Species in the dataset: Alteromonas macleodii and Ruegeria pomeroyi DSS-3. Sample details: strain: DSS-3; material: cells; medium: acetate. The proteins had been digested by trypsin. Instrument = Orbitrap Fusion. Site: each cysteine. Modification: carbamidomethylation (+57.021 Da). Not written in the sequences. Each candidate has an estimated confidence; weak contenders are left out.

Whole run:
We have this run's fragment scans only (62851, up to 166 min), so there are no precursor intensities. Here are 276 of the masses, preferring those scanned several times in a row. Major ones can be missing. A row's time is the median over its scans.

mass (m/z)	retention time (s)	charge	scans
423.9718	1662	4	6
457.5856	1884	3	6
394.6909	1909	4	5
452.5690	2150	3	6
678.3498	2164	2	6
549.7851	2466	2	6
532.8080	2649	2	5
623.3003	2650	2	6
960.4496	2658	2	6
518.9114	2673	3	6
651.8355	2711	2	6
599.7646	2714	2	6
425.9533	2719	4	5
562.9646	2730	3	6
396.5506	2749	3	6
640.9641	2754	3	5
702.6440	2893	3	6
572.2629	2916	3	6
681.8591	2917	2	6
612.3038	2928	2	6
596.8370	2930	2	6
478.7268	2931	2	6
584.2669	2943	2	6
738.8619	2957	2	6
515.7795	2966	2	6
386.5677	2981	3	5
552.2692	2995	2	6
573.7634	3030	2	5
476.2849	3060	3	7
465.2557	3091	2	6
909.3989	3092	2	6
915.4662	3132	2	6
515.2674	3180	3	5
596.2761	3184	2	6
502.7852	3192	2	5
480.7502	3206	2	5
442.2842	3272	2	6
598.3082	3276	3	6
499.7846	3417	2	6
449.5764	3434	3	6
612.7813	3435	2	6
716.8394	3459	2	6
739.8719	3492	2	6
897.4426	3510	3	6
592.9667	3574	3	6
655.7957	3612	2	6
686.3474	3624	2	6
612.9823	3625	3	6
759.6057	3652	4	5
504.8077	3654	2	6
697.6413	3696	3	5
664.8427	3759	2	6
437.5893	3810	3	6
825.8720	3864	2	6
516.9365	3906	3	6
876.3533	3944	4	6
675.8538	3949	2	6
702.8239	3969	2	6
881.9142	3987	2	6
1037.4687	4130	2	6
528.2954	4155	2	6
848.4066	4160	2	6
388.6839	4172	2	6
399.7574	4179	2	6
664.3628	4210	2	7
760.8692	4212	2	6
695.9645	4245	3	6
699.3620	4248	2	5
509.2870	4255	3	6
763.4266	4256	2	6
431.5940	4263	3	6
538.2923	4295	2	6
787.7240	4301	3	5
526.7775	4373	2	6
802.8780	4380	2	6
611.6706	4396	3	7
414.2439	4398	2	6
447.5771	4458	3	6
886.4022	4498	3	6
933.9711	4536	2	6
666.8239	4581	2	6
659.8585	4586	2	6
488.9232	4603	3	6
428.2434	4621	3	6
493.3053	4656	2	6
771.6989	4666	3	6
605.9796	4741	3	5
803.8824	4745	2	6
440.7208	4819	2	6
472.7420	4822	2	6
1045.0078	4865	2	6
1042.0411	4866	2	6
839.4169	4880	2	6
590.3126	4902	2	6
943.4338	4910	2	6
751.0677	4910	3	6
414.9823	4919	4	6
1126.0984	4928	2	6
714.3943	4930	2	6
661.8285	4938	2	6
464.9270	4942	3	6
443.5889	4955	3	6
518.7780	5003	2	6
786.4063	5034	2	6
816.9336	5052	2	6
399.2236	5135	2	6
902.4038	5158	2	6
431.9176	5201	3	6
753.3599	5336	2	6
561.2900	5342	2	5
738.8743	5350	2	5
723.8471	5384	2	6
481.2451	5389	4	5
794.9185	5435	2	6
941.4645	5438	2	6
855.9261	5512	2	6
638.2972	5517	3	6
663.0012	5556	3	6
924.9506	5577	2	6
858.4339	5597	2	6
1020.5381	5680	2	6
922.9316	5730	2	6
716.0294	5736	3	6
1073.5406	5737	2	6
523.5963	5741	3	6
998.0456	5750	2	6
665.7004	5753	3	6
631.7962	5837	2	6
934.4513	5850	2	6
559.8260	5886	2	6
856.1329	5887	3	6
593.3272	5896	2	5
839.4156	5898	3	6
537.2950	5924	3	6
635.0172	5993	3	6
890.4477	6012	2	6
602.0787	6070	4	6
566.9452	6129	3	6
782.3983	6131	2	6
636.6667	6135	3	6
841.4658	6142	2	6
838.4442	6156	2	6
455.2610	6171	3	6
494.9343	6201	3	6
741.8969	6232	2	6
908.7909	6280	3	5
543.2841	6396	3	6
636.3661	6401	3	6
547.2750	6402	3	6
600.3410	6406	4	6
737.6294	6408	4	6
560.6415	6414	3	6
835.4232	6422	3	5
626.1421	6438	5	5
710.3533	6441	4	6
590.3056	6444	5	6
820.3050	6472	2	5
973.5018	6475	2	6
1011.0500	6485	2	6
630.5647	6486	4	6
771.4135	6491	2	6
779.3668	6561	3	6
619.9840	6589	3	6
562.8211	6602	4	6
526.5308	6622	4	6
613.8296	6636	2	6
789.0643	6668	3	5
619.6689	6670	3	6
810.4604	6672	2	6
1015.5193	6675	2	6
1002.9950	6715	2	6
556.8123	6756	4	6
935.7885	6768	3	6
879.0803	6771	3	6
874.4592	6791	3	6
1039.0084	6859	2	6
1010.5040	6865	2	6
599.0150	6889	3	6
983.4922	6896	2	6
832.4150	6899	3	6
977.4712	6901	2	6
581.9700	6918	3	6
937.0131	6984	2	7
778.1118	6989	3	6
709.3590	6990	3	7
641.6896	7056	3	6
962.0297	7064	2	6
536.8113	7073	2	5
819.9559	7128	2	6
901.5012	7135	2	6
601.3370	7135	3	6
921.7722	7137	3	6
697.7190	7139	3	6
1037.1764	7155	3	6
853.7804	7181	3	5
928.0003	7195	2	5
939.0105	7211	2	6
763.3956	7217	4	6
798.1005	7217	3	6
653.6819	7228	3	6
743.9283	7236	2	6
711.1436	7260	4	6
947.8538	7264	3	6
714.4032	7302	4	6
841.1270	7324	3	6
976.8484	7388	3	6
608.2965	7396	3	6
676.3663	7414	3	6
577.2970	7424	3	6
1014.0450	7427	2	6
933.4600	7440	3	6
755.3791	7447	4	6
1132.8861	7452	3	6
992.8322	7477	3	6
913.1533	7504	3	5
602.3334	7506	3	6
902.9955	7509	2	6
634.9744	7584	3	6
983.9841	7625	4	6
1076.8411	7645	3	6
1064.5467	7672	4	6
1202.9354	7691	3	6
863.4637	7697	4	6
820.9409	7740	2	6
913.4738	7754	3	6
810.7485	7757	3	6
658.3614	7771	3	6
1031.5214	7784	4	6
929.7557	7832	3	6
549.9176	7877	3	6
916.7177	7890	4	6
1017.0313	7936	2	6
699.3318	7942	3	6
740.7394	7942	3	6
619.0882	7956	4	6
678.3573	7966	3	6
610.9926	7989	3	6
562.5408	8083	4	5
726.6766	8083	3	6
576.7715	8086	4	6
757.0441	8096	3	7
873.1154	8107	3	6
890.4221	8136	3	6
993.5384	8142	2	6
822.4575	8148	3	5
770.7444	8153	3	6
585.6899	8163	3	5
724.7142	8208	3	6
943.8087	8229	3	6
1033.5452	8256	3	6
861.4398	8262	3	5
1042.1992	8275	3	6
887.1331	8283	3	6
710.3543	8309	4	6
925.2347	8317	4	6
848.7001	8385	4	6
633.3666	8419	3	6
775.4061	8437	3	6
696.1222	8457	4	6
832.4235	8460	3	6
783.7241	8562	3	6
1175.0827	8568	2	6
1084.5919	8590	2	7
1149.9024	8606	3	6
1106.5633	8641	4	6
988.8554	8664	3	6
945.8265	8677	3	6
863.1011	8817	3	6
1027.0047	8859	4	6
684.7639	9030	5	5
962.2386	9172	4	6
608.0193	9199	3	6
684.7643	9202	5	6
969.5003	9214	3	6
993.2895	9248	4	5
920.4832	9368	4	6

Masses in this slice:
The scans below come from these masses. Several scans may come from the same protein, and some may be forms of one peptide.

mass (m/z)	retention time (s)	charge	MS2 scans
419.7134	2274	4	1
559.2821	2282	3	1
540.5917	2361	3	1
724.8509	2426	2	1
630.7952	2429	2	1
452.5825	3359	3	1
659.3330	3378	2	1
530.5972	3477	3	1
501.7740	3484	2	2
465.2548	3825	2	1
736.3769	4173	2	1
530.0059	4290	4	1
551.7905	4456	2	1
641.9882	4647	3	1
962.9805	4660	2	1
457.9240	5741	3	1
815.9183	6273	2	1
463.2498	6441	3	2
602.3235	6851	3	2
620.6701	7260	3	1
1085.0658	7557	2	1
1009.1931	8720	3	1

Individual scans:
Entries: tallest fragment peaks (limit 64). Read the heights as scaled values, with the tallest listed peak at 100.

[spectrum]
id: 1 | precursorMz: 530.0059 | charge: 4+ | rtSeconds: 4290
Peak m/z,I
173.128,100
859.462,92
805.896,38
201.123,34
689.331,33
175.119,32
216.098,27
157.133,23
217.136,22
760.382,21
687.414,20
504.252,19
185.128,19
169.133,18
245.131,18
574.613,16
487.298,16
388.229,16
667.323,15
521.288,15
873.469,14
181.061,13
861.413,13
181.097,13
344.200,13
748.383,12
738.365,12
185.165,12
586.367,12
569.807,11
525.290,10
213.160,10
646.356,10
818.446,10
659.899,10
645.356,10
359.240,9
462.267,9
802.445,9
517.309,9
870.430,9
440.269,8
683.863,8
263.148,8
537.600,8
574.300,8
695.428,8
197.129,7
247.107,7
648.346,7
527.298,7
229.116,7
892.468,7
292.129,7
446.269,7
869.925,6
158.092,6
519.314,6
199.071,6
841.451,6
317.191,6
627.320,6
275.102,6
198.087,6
Best hit: SQYQDELDRLQSEHAAAR (0.99)
Annotated peaks: y1-NH3 (158.092) | y1 (175.119) | b2-H2O (198.087) | b2-NH3 (199.071) | b2 (216.098) | y5++ (263.148) | y3 (317.191) | y4 (388.229) | y5 (525.290) | y14+++ (537.600) | y10++ (569.807) | y11++ (627.320) | y12++ (683.863) | y13++ (748.383) | y14++ (805.896) | y15-NH3++ (861.413) | y15++ (869.925) | y15++ isotope (870.430)

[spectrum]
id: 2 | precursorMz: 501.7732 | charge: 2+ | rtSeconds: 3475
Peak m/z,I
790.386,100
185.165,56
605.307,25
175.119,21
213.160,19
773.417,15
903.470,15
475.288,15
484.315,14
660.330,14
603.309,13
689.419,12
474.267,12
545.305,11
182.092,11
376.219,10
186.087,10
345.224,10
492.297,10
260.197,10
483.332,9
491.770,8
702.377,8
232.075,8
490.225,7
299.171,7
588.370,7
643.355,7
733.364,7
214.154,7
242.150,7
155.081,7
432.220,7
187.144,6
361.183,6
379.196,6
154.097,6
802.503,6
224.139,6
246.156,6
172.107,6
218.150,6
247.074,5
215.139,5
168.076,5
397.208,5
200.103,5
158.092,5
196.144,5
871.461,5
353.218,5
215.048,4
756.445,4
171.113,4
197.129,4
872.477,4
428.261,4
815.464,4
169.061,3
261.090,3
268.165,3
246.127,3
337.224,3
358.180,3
Best hit: VLGQMEVAR (0.99)
Annotated peaks: y1-NH3 (158.092) | LG internal (171.113) | y1 (175.119) | a2 (185.165) | GQ internal (186.087) | b2 (213.160) | y2 (246.156) | ME internal (261.090) | LGQ internal (299.171) | y3 (345.224) | y6-H2O++ (358.180) | y4 (474.267) | y5 (605.307) | y6 (733.364) | y7 (790.386) | y8 (903.470)
Looks chimeric with: ACLDLGAER [z=2] - b2 (232.075) | y4 (432.220) | y5 (545.305) | y6 (660.330) | y7 (773.417)

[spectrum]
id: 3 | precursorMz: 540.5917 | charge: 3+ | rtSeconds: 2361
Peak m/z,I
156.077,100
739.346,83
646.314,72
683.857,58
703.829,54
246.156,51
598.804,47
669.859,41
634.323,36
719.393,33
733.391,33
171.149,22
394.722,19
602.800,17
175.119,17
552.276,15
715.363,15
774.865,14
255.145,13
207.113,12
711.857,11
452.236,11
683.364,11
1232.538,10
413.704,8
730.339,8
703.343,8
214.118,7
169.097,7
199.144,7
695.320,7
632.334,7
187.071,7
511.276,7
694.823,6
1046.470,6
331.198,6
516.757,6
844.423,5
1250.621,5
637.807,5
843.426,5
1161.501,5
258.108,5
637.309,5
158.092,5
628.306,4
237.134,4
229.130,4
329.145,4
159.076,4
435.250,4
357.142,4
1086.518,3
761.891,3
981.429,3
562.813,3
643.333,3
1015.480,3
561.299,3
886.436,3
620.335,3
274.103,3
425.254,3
Best hit: AAADSTAEDRASVEAR (0.99)
Annotated peaks: y1-NH3 (158.092) | AS internal (159.076) | y1 (175.119) | AD internal (187.071) | b3 (214.118) | y2-NH3 (229.130) | y2 (246.156) | AAD internal (258.108) | ADS internal (274.103) | b4 (329.145) | y7++ (394.722) | y8++ (452.236) | y9++ (516.757) | y10++ (552.276) | y5 (561.299) | y11++ (602.800) | y6 (632.334) | y12-H2O++ (637.309) | y12-NH3++ (637.807) | y12++ (646.314) | y13-H2O++ (694.823) | y13-NH3++ (695.320) | y13++ (703.829) | y14-H2O++ (730.339) | y14++ (739.346) | y15++ (774.865) | y8-NH3 (886.436) | y9-NH3 (1015.480) | y10-NH3 (1086.518)

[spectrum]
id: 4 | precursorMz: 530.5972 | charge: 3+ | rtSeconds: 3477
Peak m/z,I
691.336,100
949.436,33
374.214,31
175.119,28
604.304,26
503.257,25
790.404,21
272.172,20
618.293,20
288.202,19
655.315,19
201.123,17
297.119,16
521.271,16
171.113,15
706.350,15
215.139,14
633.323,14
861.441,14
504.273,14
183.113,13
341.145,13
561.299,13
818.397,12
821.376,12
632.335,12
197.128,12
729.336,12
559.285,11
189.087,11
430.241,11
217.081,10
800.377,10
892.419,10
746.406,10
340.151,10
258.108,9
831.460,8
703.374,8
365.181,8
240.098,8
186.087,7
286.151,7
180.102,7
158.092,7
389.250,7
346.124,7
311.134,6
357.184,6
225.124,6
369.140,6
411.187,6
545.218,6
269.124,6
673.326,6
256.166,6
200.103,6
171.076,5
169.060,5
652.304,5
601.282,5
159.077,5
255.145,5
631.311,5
Best hit: AALSEEQAVSTEAQR (0.99)
Annotated peaks: y1-NH3 (158.092) | y1 (175.119) | b3 (256.166) | y2-NH3 (286.151) | SEE internal (346.124) | y3-NH3 (357.184) | y3 (374.214) | y4 (503.257) | b6 (601.282) | y5 (604.304) | y6-H2O (673.326) | y6 (691.336) | b7 (729.336) | y7 (790.404) | b8 (800.377) | y8 (861.441)

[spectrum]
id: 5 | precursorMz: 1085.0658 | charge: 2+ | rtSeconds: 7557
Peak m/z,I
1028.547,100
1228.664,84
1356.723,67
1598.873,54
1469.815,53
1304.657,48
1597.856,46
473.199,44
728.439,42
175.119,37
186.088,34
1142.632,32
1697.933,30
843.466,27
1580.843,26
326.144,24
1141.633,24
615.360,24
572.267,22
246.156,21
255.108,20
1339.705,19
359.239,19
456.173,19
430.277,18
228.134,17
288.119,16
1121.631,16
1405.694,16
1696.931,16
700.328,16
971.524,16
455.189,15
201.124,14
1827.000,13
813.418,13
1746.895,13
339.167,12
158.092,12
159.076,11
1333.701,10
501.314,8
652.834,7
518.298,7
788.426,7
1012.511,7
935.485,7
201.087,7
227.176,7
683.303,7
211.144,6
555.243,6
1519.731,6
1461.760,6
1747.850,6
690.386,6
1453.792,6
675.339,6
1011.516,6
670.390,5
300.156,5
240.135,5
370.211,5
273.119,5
Best hit: NASAEVQLQSLGQDLNAALAR (0.99)
Annotated peaks: a2 (158.092) | AS internal (159.076) | y1 (175.119) | b2 (186.088) | AE internal (201.087) | SL internal (201.124) | VQ internal (228.134) | y2 (246.156) | b3-H2O (255.108) | b3 (273.119) | SAE internal (288.119) | AEV internal (300.156) | b4-H2O (326.144) | y3 (359.239) | QLQ internal (370.211) | y4 (430.277) | b5-H2O (455.189) | b5-NH3 (456.173) | b5 (473.199) | y5 (501.314) | b6-NH3 (555.243) | b6 (572.267) | y6 (615.360) | b7-NH3 (683.303) | b7 (700.328) | y7 (728.439) | b8 (813.418) | y8 (843.466) | y9 (971.524) | y10-NH3 (1011.516) | y10-NH3 isotope (1012.511) | y10 (1028.547) | y11 (1141.633) | y11 isotope (1142.632) | y12 (1228.664) | y13-NH3 (1339.705) | y13 (1356.723) | y14 (1469.815) | y15-NH3 (1580.843) | y15 (1597.856) | y15 isotope (1598.873) | y16 (1696.931) | y16 isotope (1697.933)

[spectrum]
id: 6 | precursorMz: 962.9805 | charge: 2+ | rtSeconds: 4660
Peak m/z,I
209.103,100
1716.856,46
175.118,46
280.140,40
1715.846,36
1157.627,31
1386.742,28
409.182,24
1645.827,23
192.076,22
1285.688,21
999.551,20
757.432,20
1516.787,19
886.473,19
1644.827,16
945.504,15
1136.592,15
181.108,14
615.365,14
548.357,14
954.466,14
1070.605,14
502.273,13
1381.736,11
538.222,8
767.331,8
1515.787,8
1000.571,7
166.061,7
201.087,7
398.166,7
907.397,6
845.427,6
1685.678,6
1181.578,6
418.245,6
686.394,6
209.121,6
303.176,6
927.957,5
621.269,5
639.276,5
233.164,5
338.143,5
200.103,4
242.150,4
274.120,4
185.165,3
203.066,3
Best hit: AHAEETQSALEAALAQQR via the M+1 peak (0.99)
Annotated peaks: y1 (175.118) | a2 (181.108) | AQ internal (200.103) | AE internal (201.087) | b2 (209.103) | b3 (280.140) | y2 (303.176) | HAE internal (338.143) | b4 (409.182) | y4 (502.273) | b5 (538.222) | y5 (615.365) | b6-H2O (621.269) | b6 (639.276) | y6 (686.394) | y7 (757.432) | b7 (767.331) | y8 (886.473) | b9-H2O (907.397) | y9 (999.551) | y10 (1070.605) | y11 (1157.627) | y12 (1285.688) | y13 (1386.742) | y14 (1515.787) | y14 isotope (1516.787) | y15 (1644.827) | y15 isotope (1645.827) | y16 (1715.846) | y16 isotope (1716.856)

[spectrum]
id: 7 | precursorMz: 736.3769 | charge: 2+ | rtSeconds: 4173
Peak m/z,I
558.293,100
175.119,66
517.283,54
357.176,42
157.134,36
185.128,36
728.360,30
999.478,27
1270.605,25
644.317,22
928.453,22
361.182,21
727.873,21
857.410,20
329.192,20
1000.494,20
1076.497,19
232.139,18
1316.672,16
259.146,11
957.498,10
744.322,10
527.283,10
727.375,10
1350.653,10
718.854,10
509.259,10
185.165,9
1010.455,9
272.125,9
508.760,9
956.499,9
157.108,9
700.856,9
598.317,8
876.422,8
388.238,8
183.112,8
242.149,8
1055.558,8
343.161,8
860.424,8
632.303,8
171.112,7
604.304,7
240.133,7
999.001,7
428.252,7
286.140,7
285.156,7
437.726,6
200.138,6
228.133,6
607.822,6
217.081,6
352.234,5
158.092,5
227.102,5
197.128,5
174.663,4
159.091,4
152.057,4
Best hit: ALGDVAALEDERGR (0.99)
Annotated peaks: y1-H2O (157.108) | a2 (157.134) | y1-NH3 (158.092) | LG internal (171.112) | y1 (175.119) | b2 (185.128) | y2 (232.139) | b3 (242.149) | GDV internal (272.125) | LGD internal (286.140) | GDVA internal (343.161) | b4 (357.176) | y3 (388.238) | y7++ (437.726) | y9++ (508.760) | y9++ isotope (509.259) | y4 (517.283) | b6 (527.283) | y10++ (558.293) | b7 (598.317) | y5 (632.303) | y12++ (644.317) | y13++ (700.856) | precursor-H2O++ (727.375) | precursor-NH3++ (727.873) | y6-NH3 (744.322) | y7-NH3 (857.410) | y8-NH3 (928.453) | y9-NH3 (999.478) | y12-NH3 (1270.605)

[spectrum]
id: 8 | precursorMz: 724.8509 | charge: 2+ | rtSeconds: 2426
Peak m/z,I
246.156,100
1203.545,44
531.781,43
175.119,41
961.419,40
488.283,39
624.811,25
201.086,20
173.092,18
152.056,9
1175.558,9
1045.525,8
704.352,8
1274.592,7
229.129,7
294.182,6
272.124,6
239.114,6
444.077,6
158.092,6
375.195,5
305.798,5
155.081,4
Best hit: AEADTTRTDLEAR (0.99)
Annotated peaks: y1-NH3 (158.092) | a2 (173.092) | y1 (175.119) | b2 (201.086) | y2-NH3 (229.129) | y2 (246.156) | b3 (272.124) | y3 (375.195) | y4 (488.283) | y9++ (531.781) | y11++ (624.811) | y6 (704.352) | b9 (961.419) | y9-NH3 (1045.525) | a11 (1175.558) | b11 (1203.545) | b12 (1274.592)

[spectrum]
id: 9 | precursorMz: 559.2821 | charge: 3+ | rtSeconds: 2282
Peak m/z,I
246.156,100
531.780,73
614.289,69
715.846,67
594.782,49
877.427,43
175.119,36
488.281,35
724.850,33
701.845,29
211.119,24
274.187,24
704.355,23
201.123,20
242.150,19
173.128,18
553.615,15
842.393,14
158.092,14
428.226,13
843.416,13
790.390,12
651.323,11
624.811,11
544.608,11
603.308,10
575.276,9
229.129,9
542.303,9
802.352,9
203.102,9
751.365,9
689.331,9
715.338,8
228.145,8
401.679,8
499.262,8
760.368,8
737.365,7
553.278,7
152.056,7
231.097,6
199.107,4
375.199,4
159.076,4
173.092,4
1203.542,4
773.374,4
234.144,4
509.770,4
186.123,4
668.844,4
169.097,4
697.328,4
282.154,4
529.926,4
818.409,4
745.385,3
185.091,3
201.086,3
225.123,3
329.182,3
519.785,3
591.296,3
Against scan 8, the neutral mass is about 227.14 Da heavier. The peaks in common include that scan's y1, y2, y3, y4, y6, y9++ and y11++. Shifted by that mass: scan 8's b2 to 428.226 (b4 here), b3 to 499.262 (b5 here).
Best hit: ARAEADTTRTDLEAR (0.99)
Annotated peaks: y1-NH3 (158.092) | AE-CO internal (173.092) | y1 (175.119) | TT-H2O internal (185.091) | AE internal (201.086) | TT internal (203.102) | b2-NH3 (211.119) | b2 (228.145) | y2-NH3 (229.129) | y2 (246.156) | b3-NH3 (282.154) | y3 (375.199) | b4 (428.226) | y4 (488.281) | b5 (499.262) | y9++ (531.780) | precursor-H2O+++ (553.278) | b11++ (594.782) | y5 (603.308) | b6 (614.289) | y11++ (624.811) | b12++ (651.323) | y12++ (689.331) | b7-H2O (697.328) | y6 (704.355) | b7 (715.338) | b13++ (715.846) | y13++ (724.850) | b14++ (751.365)

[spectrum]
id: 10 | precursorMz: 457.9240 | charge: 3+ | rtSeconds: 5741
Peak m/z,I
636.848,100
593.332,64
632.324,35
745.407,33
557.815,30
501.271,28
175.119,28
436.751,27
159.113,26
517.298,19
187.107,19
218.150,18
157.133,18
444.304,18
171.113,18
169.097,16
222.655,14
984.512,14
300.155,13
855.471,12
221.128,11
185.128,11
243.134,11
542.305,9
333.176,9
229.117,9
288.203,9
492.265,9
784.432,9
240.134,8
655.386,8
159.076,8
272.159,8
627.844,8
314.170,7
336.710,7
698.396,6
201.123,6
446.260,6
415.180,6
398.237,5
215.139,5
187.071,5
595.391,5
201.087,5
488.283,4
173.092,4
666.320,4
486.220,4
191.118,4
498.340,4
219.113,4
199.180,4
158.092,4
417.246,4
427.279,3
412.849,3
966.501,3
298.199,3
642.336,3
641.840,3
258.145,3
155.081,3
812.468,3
Best hit: VSALEAELDRIR (0.99)
Annotated peaks: AL-CO internal (157.133) | y1-NH3 (158.092) | SA internal (159.076) | a2 (159.113) | b2-H2O (169.097) | EA-CO internal (173.092) | y1 (175.119) | AL internal (185.128) | b2 (187.107) | EA internal (201.087) | LD-CO internal (201.123) | LE-CO internal (215.139) | y3++ (222.655) | LD internal (229.117) | b3-H2O (240.134) | LE internal (243.134) | b3 (258.145) | SAL internal (272.159) | y2 (288.203) | ALE internal (314.170) | y5++ (336.710) | y3-NH3 (427.279) | y7++ (436.751) | y3 (444.304) | y8-H2O++ (492.265) | y8++ (501.271) | y4-NH3 (542.305) | y9++ (557.815) | y10++ (593.332) | y11-H2O++ (627.844) | y11++ (636.848) | y5-NH3 (655.386) | y6-NH3 (784.432) | y7-NH3 (855.471) | y8-NH3 (984.512)
Looks chimeric with: GLLDALDAK [z=2] - b2 (171.113) | y2 (218.150) | y3 (333.176) | y4 (446.260) | y5 (517.298) | y6 (632.324) | y7 (745.407)

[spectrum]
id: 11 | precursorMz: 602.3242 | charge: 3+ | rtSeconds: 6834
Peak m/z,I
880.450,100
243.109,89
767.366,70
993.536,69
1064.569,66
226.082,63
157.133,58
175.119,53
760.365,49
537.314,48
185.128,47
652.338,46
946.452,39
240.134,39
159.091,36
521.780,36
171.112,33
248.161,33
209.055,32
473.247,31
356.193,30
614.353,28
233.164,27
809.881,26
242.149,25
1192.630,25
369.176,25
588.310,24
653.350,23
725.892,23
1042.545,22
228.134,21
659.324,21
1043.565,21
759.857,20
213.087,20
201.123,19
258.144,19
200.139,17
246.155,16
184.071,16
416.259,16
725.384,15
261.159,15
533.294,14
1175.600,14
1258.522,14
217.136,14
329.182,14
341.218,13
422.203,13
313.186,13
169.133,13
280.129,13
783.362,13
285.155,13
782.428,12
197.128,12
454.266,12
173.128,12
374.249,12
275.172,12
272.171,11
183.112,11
Best hit: NQLGSLQALLDDYKAR (0.99)
Annotated peaks: AL-CO internal (157.133) | LG internal (171.112) | SL-CO internal (173.128) | y1 (175.119) | SL-H2O internal (183.112) | AL internal (185.128) | KA internal (200.139) | SL internal (201.123) | b2-NH3 (226.082) | LGS-H2O internal (240.134) | QL internal (242.149) | b2 (243.109) | y2 (246.155) | LGS internal (258.144) | LQA internal (313.186) | SLQ internal (329.182) | b3 (356.193) | y3 (374.249) | y4 (537.314) | y10-NH3++ (588.310) | y5 (652.338) | y13++ (725.384) | y13++ isotope (725.892) | y6 (767.366) | y7 (880.450) | y8 (993.536) | y9 (1064.569) | y10-NH3 (1175.600) | y10 (1192.630)

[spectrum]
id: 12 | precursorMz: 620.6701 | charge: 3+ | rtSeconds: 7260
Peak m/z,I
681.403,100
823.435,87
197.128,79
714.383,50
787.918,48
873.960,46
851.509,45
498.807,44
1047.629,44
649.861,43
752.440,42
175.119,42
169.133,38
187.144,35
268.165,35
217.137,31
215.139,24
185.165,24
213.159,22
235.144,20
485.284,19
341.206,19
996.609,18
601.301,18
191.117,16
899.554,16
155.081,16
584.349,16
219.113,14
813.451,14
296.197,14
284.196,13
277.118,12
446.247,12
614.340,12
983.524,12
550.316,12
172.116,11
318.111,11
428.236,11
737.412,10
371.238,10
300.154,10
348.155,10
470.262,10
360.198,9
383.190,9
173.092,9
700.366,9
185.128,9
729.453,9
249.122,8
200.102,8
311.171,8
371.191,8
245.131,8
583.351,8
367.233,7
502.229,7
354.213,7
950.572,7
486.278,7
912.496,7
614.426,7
Best hit: ITAFEAQVAALLADRDR (0.99)
Annotated peaks: TA-H2O internal (155.081) | TA internal (173.092) | y1 (175.119) | AL internal (185.128) | a2 (187.144) | AF-CO internal (191.117) | b2-H2O (197.128) | AQ internal (200.102) | b2 (215.139) | AF internal (219.113) | FE-CO internal (249.122) | b3-H2O (268.165) | FE internal (277.118) | LAD internal (300.154) | AFE internal (348.155) | y3-H2O (428.236) | y3 (446.247) | y10++ (550.316) | y11++ (614.340) | y12++ (649.861) | y13++ (714.383) | y14++ (787.918) | y15++ (823.435) | y16++ (873.960) | y8-NH3 (912.496) | y9-NH3 (983.524)
Looks chimeric with: VLALDAMVPVVAPVNPVR [z=3] - b2 (213.159) | b3 (284.196) | y3 (371.238) | y4 (485.284) | y5 (584.349) | y6 (681.403) | y7 (752.440) | b8 (813.451) | y8 (851.509) | y9 (950.572) | y10 (1047.629)

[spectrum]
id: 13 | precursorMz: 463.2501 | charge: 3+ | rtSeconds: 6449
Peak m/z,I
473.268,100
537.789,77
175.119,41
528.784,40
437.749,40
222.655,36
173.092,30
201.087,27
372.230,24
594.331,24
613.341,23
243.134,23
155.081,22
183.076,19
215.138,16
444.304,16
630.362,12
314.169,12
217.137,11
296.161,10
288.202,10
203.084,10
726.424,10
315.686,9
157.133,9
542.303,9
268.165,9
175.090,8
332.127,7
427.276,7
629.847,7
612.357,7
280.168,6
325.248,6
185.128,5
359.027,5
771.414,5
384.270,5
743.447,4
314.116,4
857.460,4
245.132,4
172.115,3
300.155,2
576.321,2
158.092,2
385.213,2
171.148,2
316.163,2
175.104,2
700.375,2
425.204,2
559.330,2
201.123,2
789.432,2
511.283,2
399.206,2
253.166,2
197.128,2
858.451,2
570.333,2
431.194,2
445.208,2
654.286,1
Best hit: EALEAMIADLRR (0.99)
Annotated peaks: AL-CO internal (157.133) | y1-NH3 (158.092) | a2 (173.092) | AM-CO internal (175.090) | y1 (175.119) | b2-H2O (183.076) | AL internal (185.128) | b2 (201.087) | AM internal (203.084) | LE-CO internal (215.138) | MI-CO internal (217.137) | y3++ (222.655) | LE internal (243.134) | MI internal (245.132) | y4++ (280.168) | b3-H2O (296.161) | IAD internal (300.155) | EAM-H2O internal (314.116) | b3 (314.169) | y5++ (315.686) | EAM internal (332.127) | y6++ (372.230) | b4-H2O (425.204) | y3-NH3 (427.276) | MIAD internal (431.194) | y7++ (437.749) | y3 (444.304) | LEAM internal (445.208) | y8++ (473.268) | y9-H2O++ (528.784) | y9++ (537.789) | y4-NH3 (542.303) | y4 (559.330) | y10++ (594.331) | y5-H2O (612.357) | y5-NH3 (613.341) | y11++ (629.847) | y5 (630.362) | y6-NH3 (726.424) | y6 (743.447) | y7-NH3 (857.460)

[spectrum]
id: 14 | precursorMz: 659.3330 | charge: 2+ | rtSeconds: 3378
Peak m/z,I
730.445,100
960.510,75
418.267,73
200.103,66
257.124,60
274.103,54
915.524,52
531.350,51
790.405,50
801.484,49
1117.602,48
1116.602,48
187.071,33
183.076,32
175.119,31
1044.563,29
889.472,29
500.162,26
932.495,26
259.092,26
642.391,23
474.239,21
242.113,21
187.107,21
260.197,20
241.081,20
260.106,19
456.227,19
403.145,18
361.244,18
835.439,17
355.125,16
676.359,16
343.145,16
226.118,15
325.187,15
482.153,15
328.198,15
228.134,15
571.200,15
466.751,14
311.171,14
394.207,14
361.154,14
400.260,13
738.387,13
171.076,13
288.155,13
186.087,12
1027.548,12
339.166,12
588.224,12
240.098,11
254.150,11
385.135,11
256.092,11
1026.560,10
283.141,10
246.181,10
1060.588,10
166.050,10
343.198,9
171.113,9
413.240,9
Best hit: SGEENAAQIGTLK (0.99)
Annotated peaks: b3-H2O (256.092) | y2 (260.197) | b3 (274.103) | y3 (361.244) | b4-H2O (385.135) | b4 (403.145) | y4 (418.267) | b5-NH3 (500.162) | y5 (531.350) | b6-NH3 (571.200) | b6 (588.224) | y7 (730.445) | y8 (801.484) | y9 (915.524) | y10-H2O (1026.560) | y10-NH3 (1027.548) | y10 (1044.563)
Looks chimeric with: AQGVAVNSATLER [z=2] - y1 (175.119) | b2 (200.103) | b3 (257.124) | y6 (676.359) | y7 (790.405) | y8 (889.472) | y9 (960.510) | y11 (1116.602)

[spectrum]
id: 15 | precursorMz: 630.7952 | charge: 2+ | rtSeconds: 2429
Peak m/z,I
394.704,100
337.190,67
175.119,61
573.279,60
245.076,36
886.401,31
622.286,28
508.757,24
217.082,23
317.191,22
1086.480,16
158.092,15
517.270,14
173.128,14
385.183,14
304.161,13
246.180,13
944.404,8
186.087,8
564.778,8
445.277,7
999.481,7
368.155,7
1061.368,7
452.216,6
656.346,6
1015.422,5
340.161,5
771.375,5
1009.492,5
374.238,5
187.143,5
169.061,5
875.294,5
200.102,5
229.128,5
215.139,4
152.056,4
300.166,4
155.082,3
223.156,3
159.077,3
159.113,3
Best hit: DEIDDRAEAAR (0.99)
Annotated peaks: y1-NH3 (158.092) | y1 (175.119) | a2 (217.082) | y2-NH3 (229.128) | b2 (245.076) | y3-NH3 (300.166) | y3 (317.191) | y6++ (337.190) | y7++ (394.704) | y8++ (452.216) | y9++ (508.757) | y5 (517.270) | y10++ (573.279) | precursor-NH3++ (622.286) | y6-NH3 (656.346) | y7-NH3 (771.375) | y8-NH3 (886.401) | b8 (944.404) | y9-NH3 (999.481) | b9 (1015.422)

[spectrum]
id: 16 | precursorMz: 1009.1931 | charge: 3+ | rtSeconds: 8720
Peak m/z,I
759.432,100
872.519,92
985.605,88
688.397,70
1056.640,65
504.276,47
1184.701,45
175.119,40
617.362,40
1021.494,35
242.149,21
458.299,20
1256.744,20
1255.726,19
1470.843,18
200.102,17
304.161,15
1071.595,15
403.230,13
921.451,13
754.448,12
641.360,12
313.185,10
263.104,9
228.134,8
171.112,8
Best hit: LGALNATLNDTQDDLSQAQALIAALTVER (0.99)
Annotated peaks: b2 (171.112) | y1 (175.119) | QA internal (200.102) | LN internal (228.134) | b3 (242.149) | y2 (304.161) | QAL internal (313.185) | y3 (403.230) | y4 (504.276) | y5 (617.362) | b7 (641.360) | y6 (688.397) | b8 (754.448) | y7 (759.432) | y8 (872.519) | y9 (985.605) | y10 (1056.640) | y11 (1184.701) | y12 (1255.726)

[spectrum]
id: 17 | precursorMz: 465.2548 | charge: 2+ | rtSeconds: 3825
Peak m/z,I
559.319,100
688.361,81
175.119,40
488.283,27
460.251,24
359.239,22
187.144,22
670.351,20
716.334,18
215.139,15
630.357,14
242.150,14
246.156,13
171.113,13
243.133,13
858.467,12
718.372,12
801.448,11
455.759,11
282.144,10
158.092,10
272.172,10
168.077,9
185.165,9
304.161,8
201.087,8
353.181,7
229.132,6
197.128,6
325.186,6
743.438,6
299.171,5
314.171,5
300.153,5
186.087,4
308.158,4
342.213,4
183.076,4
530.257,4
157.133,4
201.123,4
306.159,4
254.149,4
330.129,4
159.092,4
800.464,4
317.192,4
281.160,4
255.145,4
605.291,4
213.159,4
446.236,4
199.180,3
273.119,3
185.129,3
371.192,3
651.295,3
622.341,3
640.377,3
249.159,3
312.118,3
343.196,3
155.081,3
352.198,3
Best hit: AGLEAELAR (0.99)
Annotated peaks: LA-CO internal (157.133) | y1-NH3 (158.092) | GL internal (171.113) | y1 (175.119) | EA-H2O internal (183.076) | LA internal (185.129) | EA internal (201.087) | LE-CO internal (215.139) | y2-NH3 (229.132) | b3 (242.150) | LE internal (243.133) | y2 (246.156) | GLE-H2O internal (282.144) | GLE internal (300.153) | EAE-H2O internal (312.118) | LEA internal (314.171) | EAE internal (330.129) | y3-NH3 (342.213) | a4 (343.196) | b4-H2O (353.181) | y3 (359.239) | b4 (371.192) | y4 (488.283) | y5 (559.319) | y6-H2O (670.351) | y6 (688.361) | y7 (801.448) | y8 (858.467)
Looks chimeric with: QGLAVGLDR [z=2] - b2 (186.087) | b3 (299.171) | y4 (460.251) | y6 (630.357) | y7 (743.438) | y8 (800.464)

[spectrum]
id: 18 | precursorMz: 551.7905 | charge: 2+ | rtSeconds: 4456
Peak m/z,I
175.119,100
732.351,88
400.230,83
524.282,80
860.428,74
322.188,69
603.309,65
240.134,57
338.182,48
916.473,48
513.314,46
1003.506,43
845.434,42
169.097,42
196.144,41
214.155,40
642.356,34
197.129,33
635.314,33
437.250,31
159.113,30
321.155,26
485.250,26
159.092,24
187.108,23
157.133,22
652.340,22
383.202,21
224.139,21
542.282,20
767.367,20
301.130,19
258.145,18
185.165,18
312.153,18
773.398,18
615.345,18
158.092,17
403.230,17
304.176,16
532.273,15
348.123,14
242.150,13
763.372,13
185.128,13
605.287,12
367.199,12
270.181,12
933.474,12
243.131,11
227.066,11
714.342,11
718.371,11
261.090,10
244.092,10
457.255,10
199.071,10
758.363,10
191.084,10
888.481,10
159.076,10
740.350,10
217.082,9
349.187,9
Against scan 10, the neutral mass is about 269.18 Da lighter. The peaks in common include that scan's b2, b3 and y1.
Best hit: VSALEAELDR (0.99)
Annotated peaks: y1-NH3 (158.092) | a2 (159.113) | b2-H2O (169.097) | y1 (175.119) | b2 (187.108) | b3-H2O (240.134) | b3 (258.145) | y3 (403.230) | y4 (532.273) | y5 (603.309) | y6-H2O (714.342) | y6 (732.351) | y7 (845.434) | y8 (916.473) | y9 (1003.506)
Looks chimeric with: QLSMELPAGR [z=2] - b2 (242.150) | y4 (400.230) | y5 (513.314) | y6 (642.356) | y7 (773.398) | y8 (860.428)

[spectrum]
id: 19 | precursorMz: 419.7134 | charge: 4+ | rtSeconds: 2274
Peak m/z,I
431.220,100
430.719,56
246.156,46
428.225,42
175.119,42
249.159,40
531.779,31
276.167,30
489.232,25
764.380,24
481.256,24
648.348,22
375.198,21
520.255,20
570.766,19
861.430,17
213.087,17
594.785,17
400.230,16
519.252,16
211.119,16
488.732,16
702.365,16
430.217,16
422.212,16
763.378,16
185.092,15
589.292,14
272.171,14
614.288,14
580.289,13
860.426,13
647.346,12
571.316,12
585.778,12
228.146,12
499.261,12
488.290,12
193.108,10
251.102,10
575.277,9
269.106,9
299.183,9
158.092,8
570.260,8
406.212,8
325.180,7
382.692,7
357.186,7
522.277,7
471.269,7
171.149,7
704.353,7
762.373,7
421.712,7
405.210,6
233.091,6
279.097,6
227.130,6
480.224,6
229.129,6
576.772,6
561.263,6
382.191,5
The same neutral mass as scan 9, at another charge and at about the same time. Recurring here: scan 9's b5, b6, b11++, y1, y2, y3, y6 and y9++.
Best hit: ARAEADTTRTDLEAR (0.99)
Annotated peaks: y1-NH3 (158.092) | y1 (175.119) | b2-NH3 (211.119) | b2 (228.146) | y2-NH3 (229.129) | y2 (246.156) | b3 (299.183) | y3-H2O (357.186) | y3 (375.198) | a4 (400.230) | b4 (428.225) | a5 (471.269) | y8++ (481.256) | b5 (499.261) | y9++ (531.779) | y10-H2O++ (580.289) | b11-H2O++ (585.778) | y10++ (589.292) | b11++ (594.785) | b6 (614.288) | y6 (704.353)

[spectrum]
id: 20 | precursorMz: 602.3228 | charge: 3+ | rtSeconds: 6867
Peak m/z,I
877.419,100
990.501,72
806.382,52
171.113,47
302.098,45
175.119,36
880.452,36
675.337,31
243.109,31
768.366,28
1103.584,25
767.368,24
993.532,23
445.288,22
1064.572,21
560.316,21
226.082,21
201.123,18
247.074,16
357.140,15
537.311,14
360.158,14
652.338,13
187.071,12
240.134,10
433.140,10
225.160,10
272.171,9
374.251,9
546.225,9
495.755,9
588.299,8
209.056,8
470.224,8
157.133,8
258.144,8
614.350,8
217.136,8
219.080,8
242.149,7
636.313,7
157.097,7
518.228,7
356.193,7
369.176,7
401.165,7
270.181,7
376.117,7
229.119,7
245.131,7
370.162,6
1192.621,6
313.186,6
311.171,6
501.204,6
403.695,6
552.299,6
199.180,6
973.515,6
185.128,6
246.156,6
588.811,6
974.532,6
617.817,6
The same precursor as scan 11. Recurring here: scan 11's y3, y4, y5, y6, y7, y8, y9 and y10.
Best hit: NQLGSLQALLDDYKAR (0.99)
Annotated peaks: y1 (175.119) | b2-NH3 (226.082) | LGS-H2O internal (240.134) | b2 (243.109) | y2 (246.156) | LGS internal (258.144) | LQA internal (313.186) | b3 (356.193) | y3 (374.251) | y4 (537.311) | y5 (652.338) | y6 (767.368) | y7 (880.452) | y8 (993.532) | y9 (1064.572) | y10 (1192.621)
Looks chimeric with: GLVGEDMLLAMDDAAKR [z=3] - b2 (171.113) | b3 (270.181) | y4 (445.288) | y5 (560.316) | y6 (675.337) | y7 (806.382) | y8 (877.419) | y9 (990.501) | y10 (1103.584)

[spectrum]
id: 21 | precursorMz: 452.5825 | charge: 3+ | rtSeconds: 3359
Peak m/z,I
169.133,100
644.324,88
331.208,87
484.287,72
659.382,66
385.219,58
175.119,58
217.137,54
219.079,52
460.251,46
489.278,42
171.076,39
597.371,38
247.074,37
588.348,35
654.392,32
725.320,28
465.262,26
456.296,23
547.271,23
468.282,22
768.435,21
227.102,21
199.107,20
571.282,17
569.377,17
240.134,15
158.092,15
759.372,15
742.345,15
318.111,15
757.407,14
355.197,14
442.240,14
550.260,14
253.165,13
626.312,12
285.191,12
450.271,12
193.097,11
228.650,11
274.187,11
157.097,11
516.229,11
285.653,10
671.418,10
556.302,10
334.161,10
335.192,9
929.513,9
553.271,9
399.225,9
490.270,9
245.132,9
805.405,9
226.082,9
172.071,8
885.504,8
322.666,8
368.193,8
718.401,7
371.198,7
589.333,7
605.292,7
Best hit: LRDVLGNQEGVR (0.99)
Annotated peaks: y1-NH3 (158.092) | y1 (175.119) | b2-NH3 (253.165) | y2 (274.187) | y5-H2O++ (285.653) | y3 (331.208) | b3-NH3 (368.193) | b3 (385.219) | y4-H2O (442.240) | a4 (456.296) | y4 (460.251) | b4 (484.287) | a5 (569.377) | y5-NH3 (571.282) | b5 (597.371) | b6 (654.392) | y7-NH3 (742.345) | y7 (759.372) | b7 (768.435)

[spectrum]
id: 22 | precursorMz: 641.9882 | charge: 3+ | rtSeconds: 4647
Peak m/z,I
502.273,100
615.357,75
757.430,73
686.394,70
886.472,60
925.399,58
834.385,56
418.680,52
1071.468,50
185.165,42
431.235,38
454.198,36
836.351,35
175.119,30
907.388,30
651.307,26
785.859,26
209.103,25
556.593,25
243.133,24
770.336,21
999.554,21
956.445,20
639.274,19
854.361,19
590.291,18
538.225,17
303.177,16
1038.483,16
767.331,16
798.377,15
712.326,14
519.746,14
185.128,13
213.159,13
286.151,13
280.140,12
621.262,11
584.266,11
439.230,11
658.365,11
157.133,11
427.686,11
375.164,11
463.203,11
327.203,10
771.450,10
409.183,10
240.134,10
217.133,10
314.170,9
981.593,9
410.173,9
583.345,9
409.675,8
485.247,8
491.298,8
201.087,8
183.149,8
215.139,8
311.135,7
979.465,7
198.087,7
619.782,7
Best hit: AHAEETQSALEAALAQQR (0.99)
Annotated peaks: AL-CO internal (157.133) | y1 (175.119) | AL internal (185.128) | AE internal (201.087) | b2 (209.103) | LE-CO internal (215.139) | LE internal (243.133) | b3 (280.140) | y2-NH3 (286.151) | y2 (303.177) | b6-H2O++ (311.135) | ALE internal (314.170) | AALA internal (327.203) | b7-H2O++ (375.164) | b4 (409.183) | b8-H2O++ (418.680) | b8++ (427.686) | y3 (431.235) | b9-H2O++ (454.198) | b9++ (463.203) | y4-NH3 (485.247) | y4 (502.273) | b10++ (519.746) | b5 (538.225) | b11++ (584.266) | y5 (615.357) | b12++ (619.782) | b6-H2O (621.262) | b6 (639.274) | y6 (686.394) | y7 (757.430) | b7 (767.331) | b8-H2O (836.351) | b8 (854.361) | y8 (886.472) | b9-H2O (907.388) | b9 (925.399) | y9 (999.554) | b10 (1038.483)
Looks chimeric with: VIDGTFPDYTR [z=2] - b2 (213.159) | y3 (439.230) | y5 (651.307) | y6 (798.377) | y8 (956.445) | y9 (1071.468)

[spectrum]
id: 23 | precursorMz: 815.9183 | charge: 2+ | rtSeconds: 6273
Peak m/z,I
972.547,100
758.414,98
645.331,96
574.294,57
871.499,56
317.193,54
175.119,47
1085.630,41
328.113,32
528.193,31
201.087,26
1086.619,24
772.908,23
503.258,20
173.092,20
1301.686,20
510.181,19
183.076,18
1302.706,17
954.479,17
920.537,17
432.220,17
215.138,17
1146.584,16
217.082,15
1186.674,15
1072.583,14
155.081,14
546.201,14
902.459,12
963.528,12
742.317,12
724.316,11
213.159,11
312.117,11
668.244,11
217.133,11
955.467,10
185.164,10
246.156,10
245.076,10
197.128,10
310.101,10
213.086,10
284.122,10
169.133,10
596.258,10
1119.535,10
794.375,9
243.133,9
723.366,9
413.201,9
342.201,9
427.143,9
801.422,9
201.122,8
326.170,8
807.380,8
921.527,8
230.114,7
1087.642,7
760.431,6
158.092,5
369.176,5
Best hit: EAEDTLTLLAAADAAR (0.99)
Annotated peaks: y1-NH3 (158.092) | a2 (173.092) | y1 (175.119) | b2-H2O (183.076) | TL-H2O internal (197.128) | b2 (201.087) | TL internal (215.138) | DT internal (217.082) | ED internal (245.076) | y2 (246.156) | b3-H2O (312.117) | y3 (317.193) | b4-H2O (427.143) | y4 (432.220) | y5 (503.258) | b5-H2O (528.193) | b5 (546.201) | y6 (574.294) | y7 (645.331) | y8 (758.414) | y9 (871.499) | y10 (972.547) | y11 (1085.630) | y12 (1186.674)

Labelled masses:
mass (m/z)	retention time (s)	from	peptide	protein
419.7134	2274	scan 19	ARAEADTTRTDLEAR	OmpA domain protein (Q5LNN2)
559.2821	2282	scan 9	ARAEADTTRTDLEAR	OmpA domain protein (Q5LNN2)
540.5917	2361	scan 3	AAADSTAEDRASVEAR	OmpA domain protein (Q5LNN2)
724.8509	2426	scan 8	AEADTTRTDLEAR	OmpA domain protein (Q5LNN2)
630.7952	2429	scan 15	DEIDDRAEAAR	OmpA domain protein (Q5LNN2)
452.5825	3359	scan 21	LRDVLGNQEGVR	OmpA domain protein (Q5LNN2)
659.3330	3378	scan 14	SGEENAAQIGTLK	OmpA domain protein (Q5LNN2)
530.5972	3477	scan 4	AALSEEQAVSTEAQR	OmpA domain protein (Q5LNN2)
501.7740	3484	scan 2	VLGQMEVAR	OmpA domain protein (Q5LNN2)
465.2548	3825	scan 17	AGLEAELAR	OmpA domain protein (Q5LNN2)
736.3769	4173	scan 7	ALGDVAALEDERGR	OmpA domain protein (Q5LNN2)
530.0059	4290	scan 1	SQYQDELDRLQSEHAAAR	OmpA domain protein (Q5LNN2)
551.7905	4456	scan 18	VSALEAELDR	OmpA domain protein (Q5LNN2)
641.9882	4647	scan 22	AHAEETQSALEAALAQQR	OmpA domain protein (Q5LNN2)
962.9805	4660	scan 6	AHAEETQSALEAALAQQR via the M+1 peak	OmpA domain protein (Q5LNN2)
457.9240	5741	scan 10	VSALEAELDRIR	OmpA domain protein (Q5LNN2)
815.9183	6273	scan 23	EAEDTLTLLAAADAAR	OmpA domain protein (Q5LNN2)
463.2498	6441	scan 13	EALEAMIADLRR	OmpA domain protein (Q5LNN2)
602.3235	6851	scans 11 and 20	NQLGSLQALLDDYKAR	OmpA domain protein (Q5LNN2)
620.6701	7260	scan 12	ITAFEAQVAALLADRDR	OmpA domain protein (Q5LNN2)
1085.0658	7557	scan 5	NASAEVQLQSLGQDLNAALAR	OmpA domain protein (Q5LNN2)
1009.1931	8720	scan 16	LGALNATLNDTQDDLSQAQALIAALTVER	OmpA domain protein (Q5LNN2)

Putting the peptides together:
- Scans 1, 2, 3, 4, 5, 6, 7, 8, 9, 10, 11, 12, 13, 14, 15, 16, 17, 18, 19, 20, 21, 22 and 23: 20 peptides of OmpA domain protein (SPO3171, Q5LNN2). These scans cover residues 83-111, 125-155, 172-182, 189-213, 257-272, 306-314, 321-332, 347-364, 372-389, 399-413, 426-434, 444-459, 517-531, 545-581 and 625-636 of its 766 residues.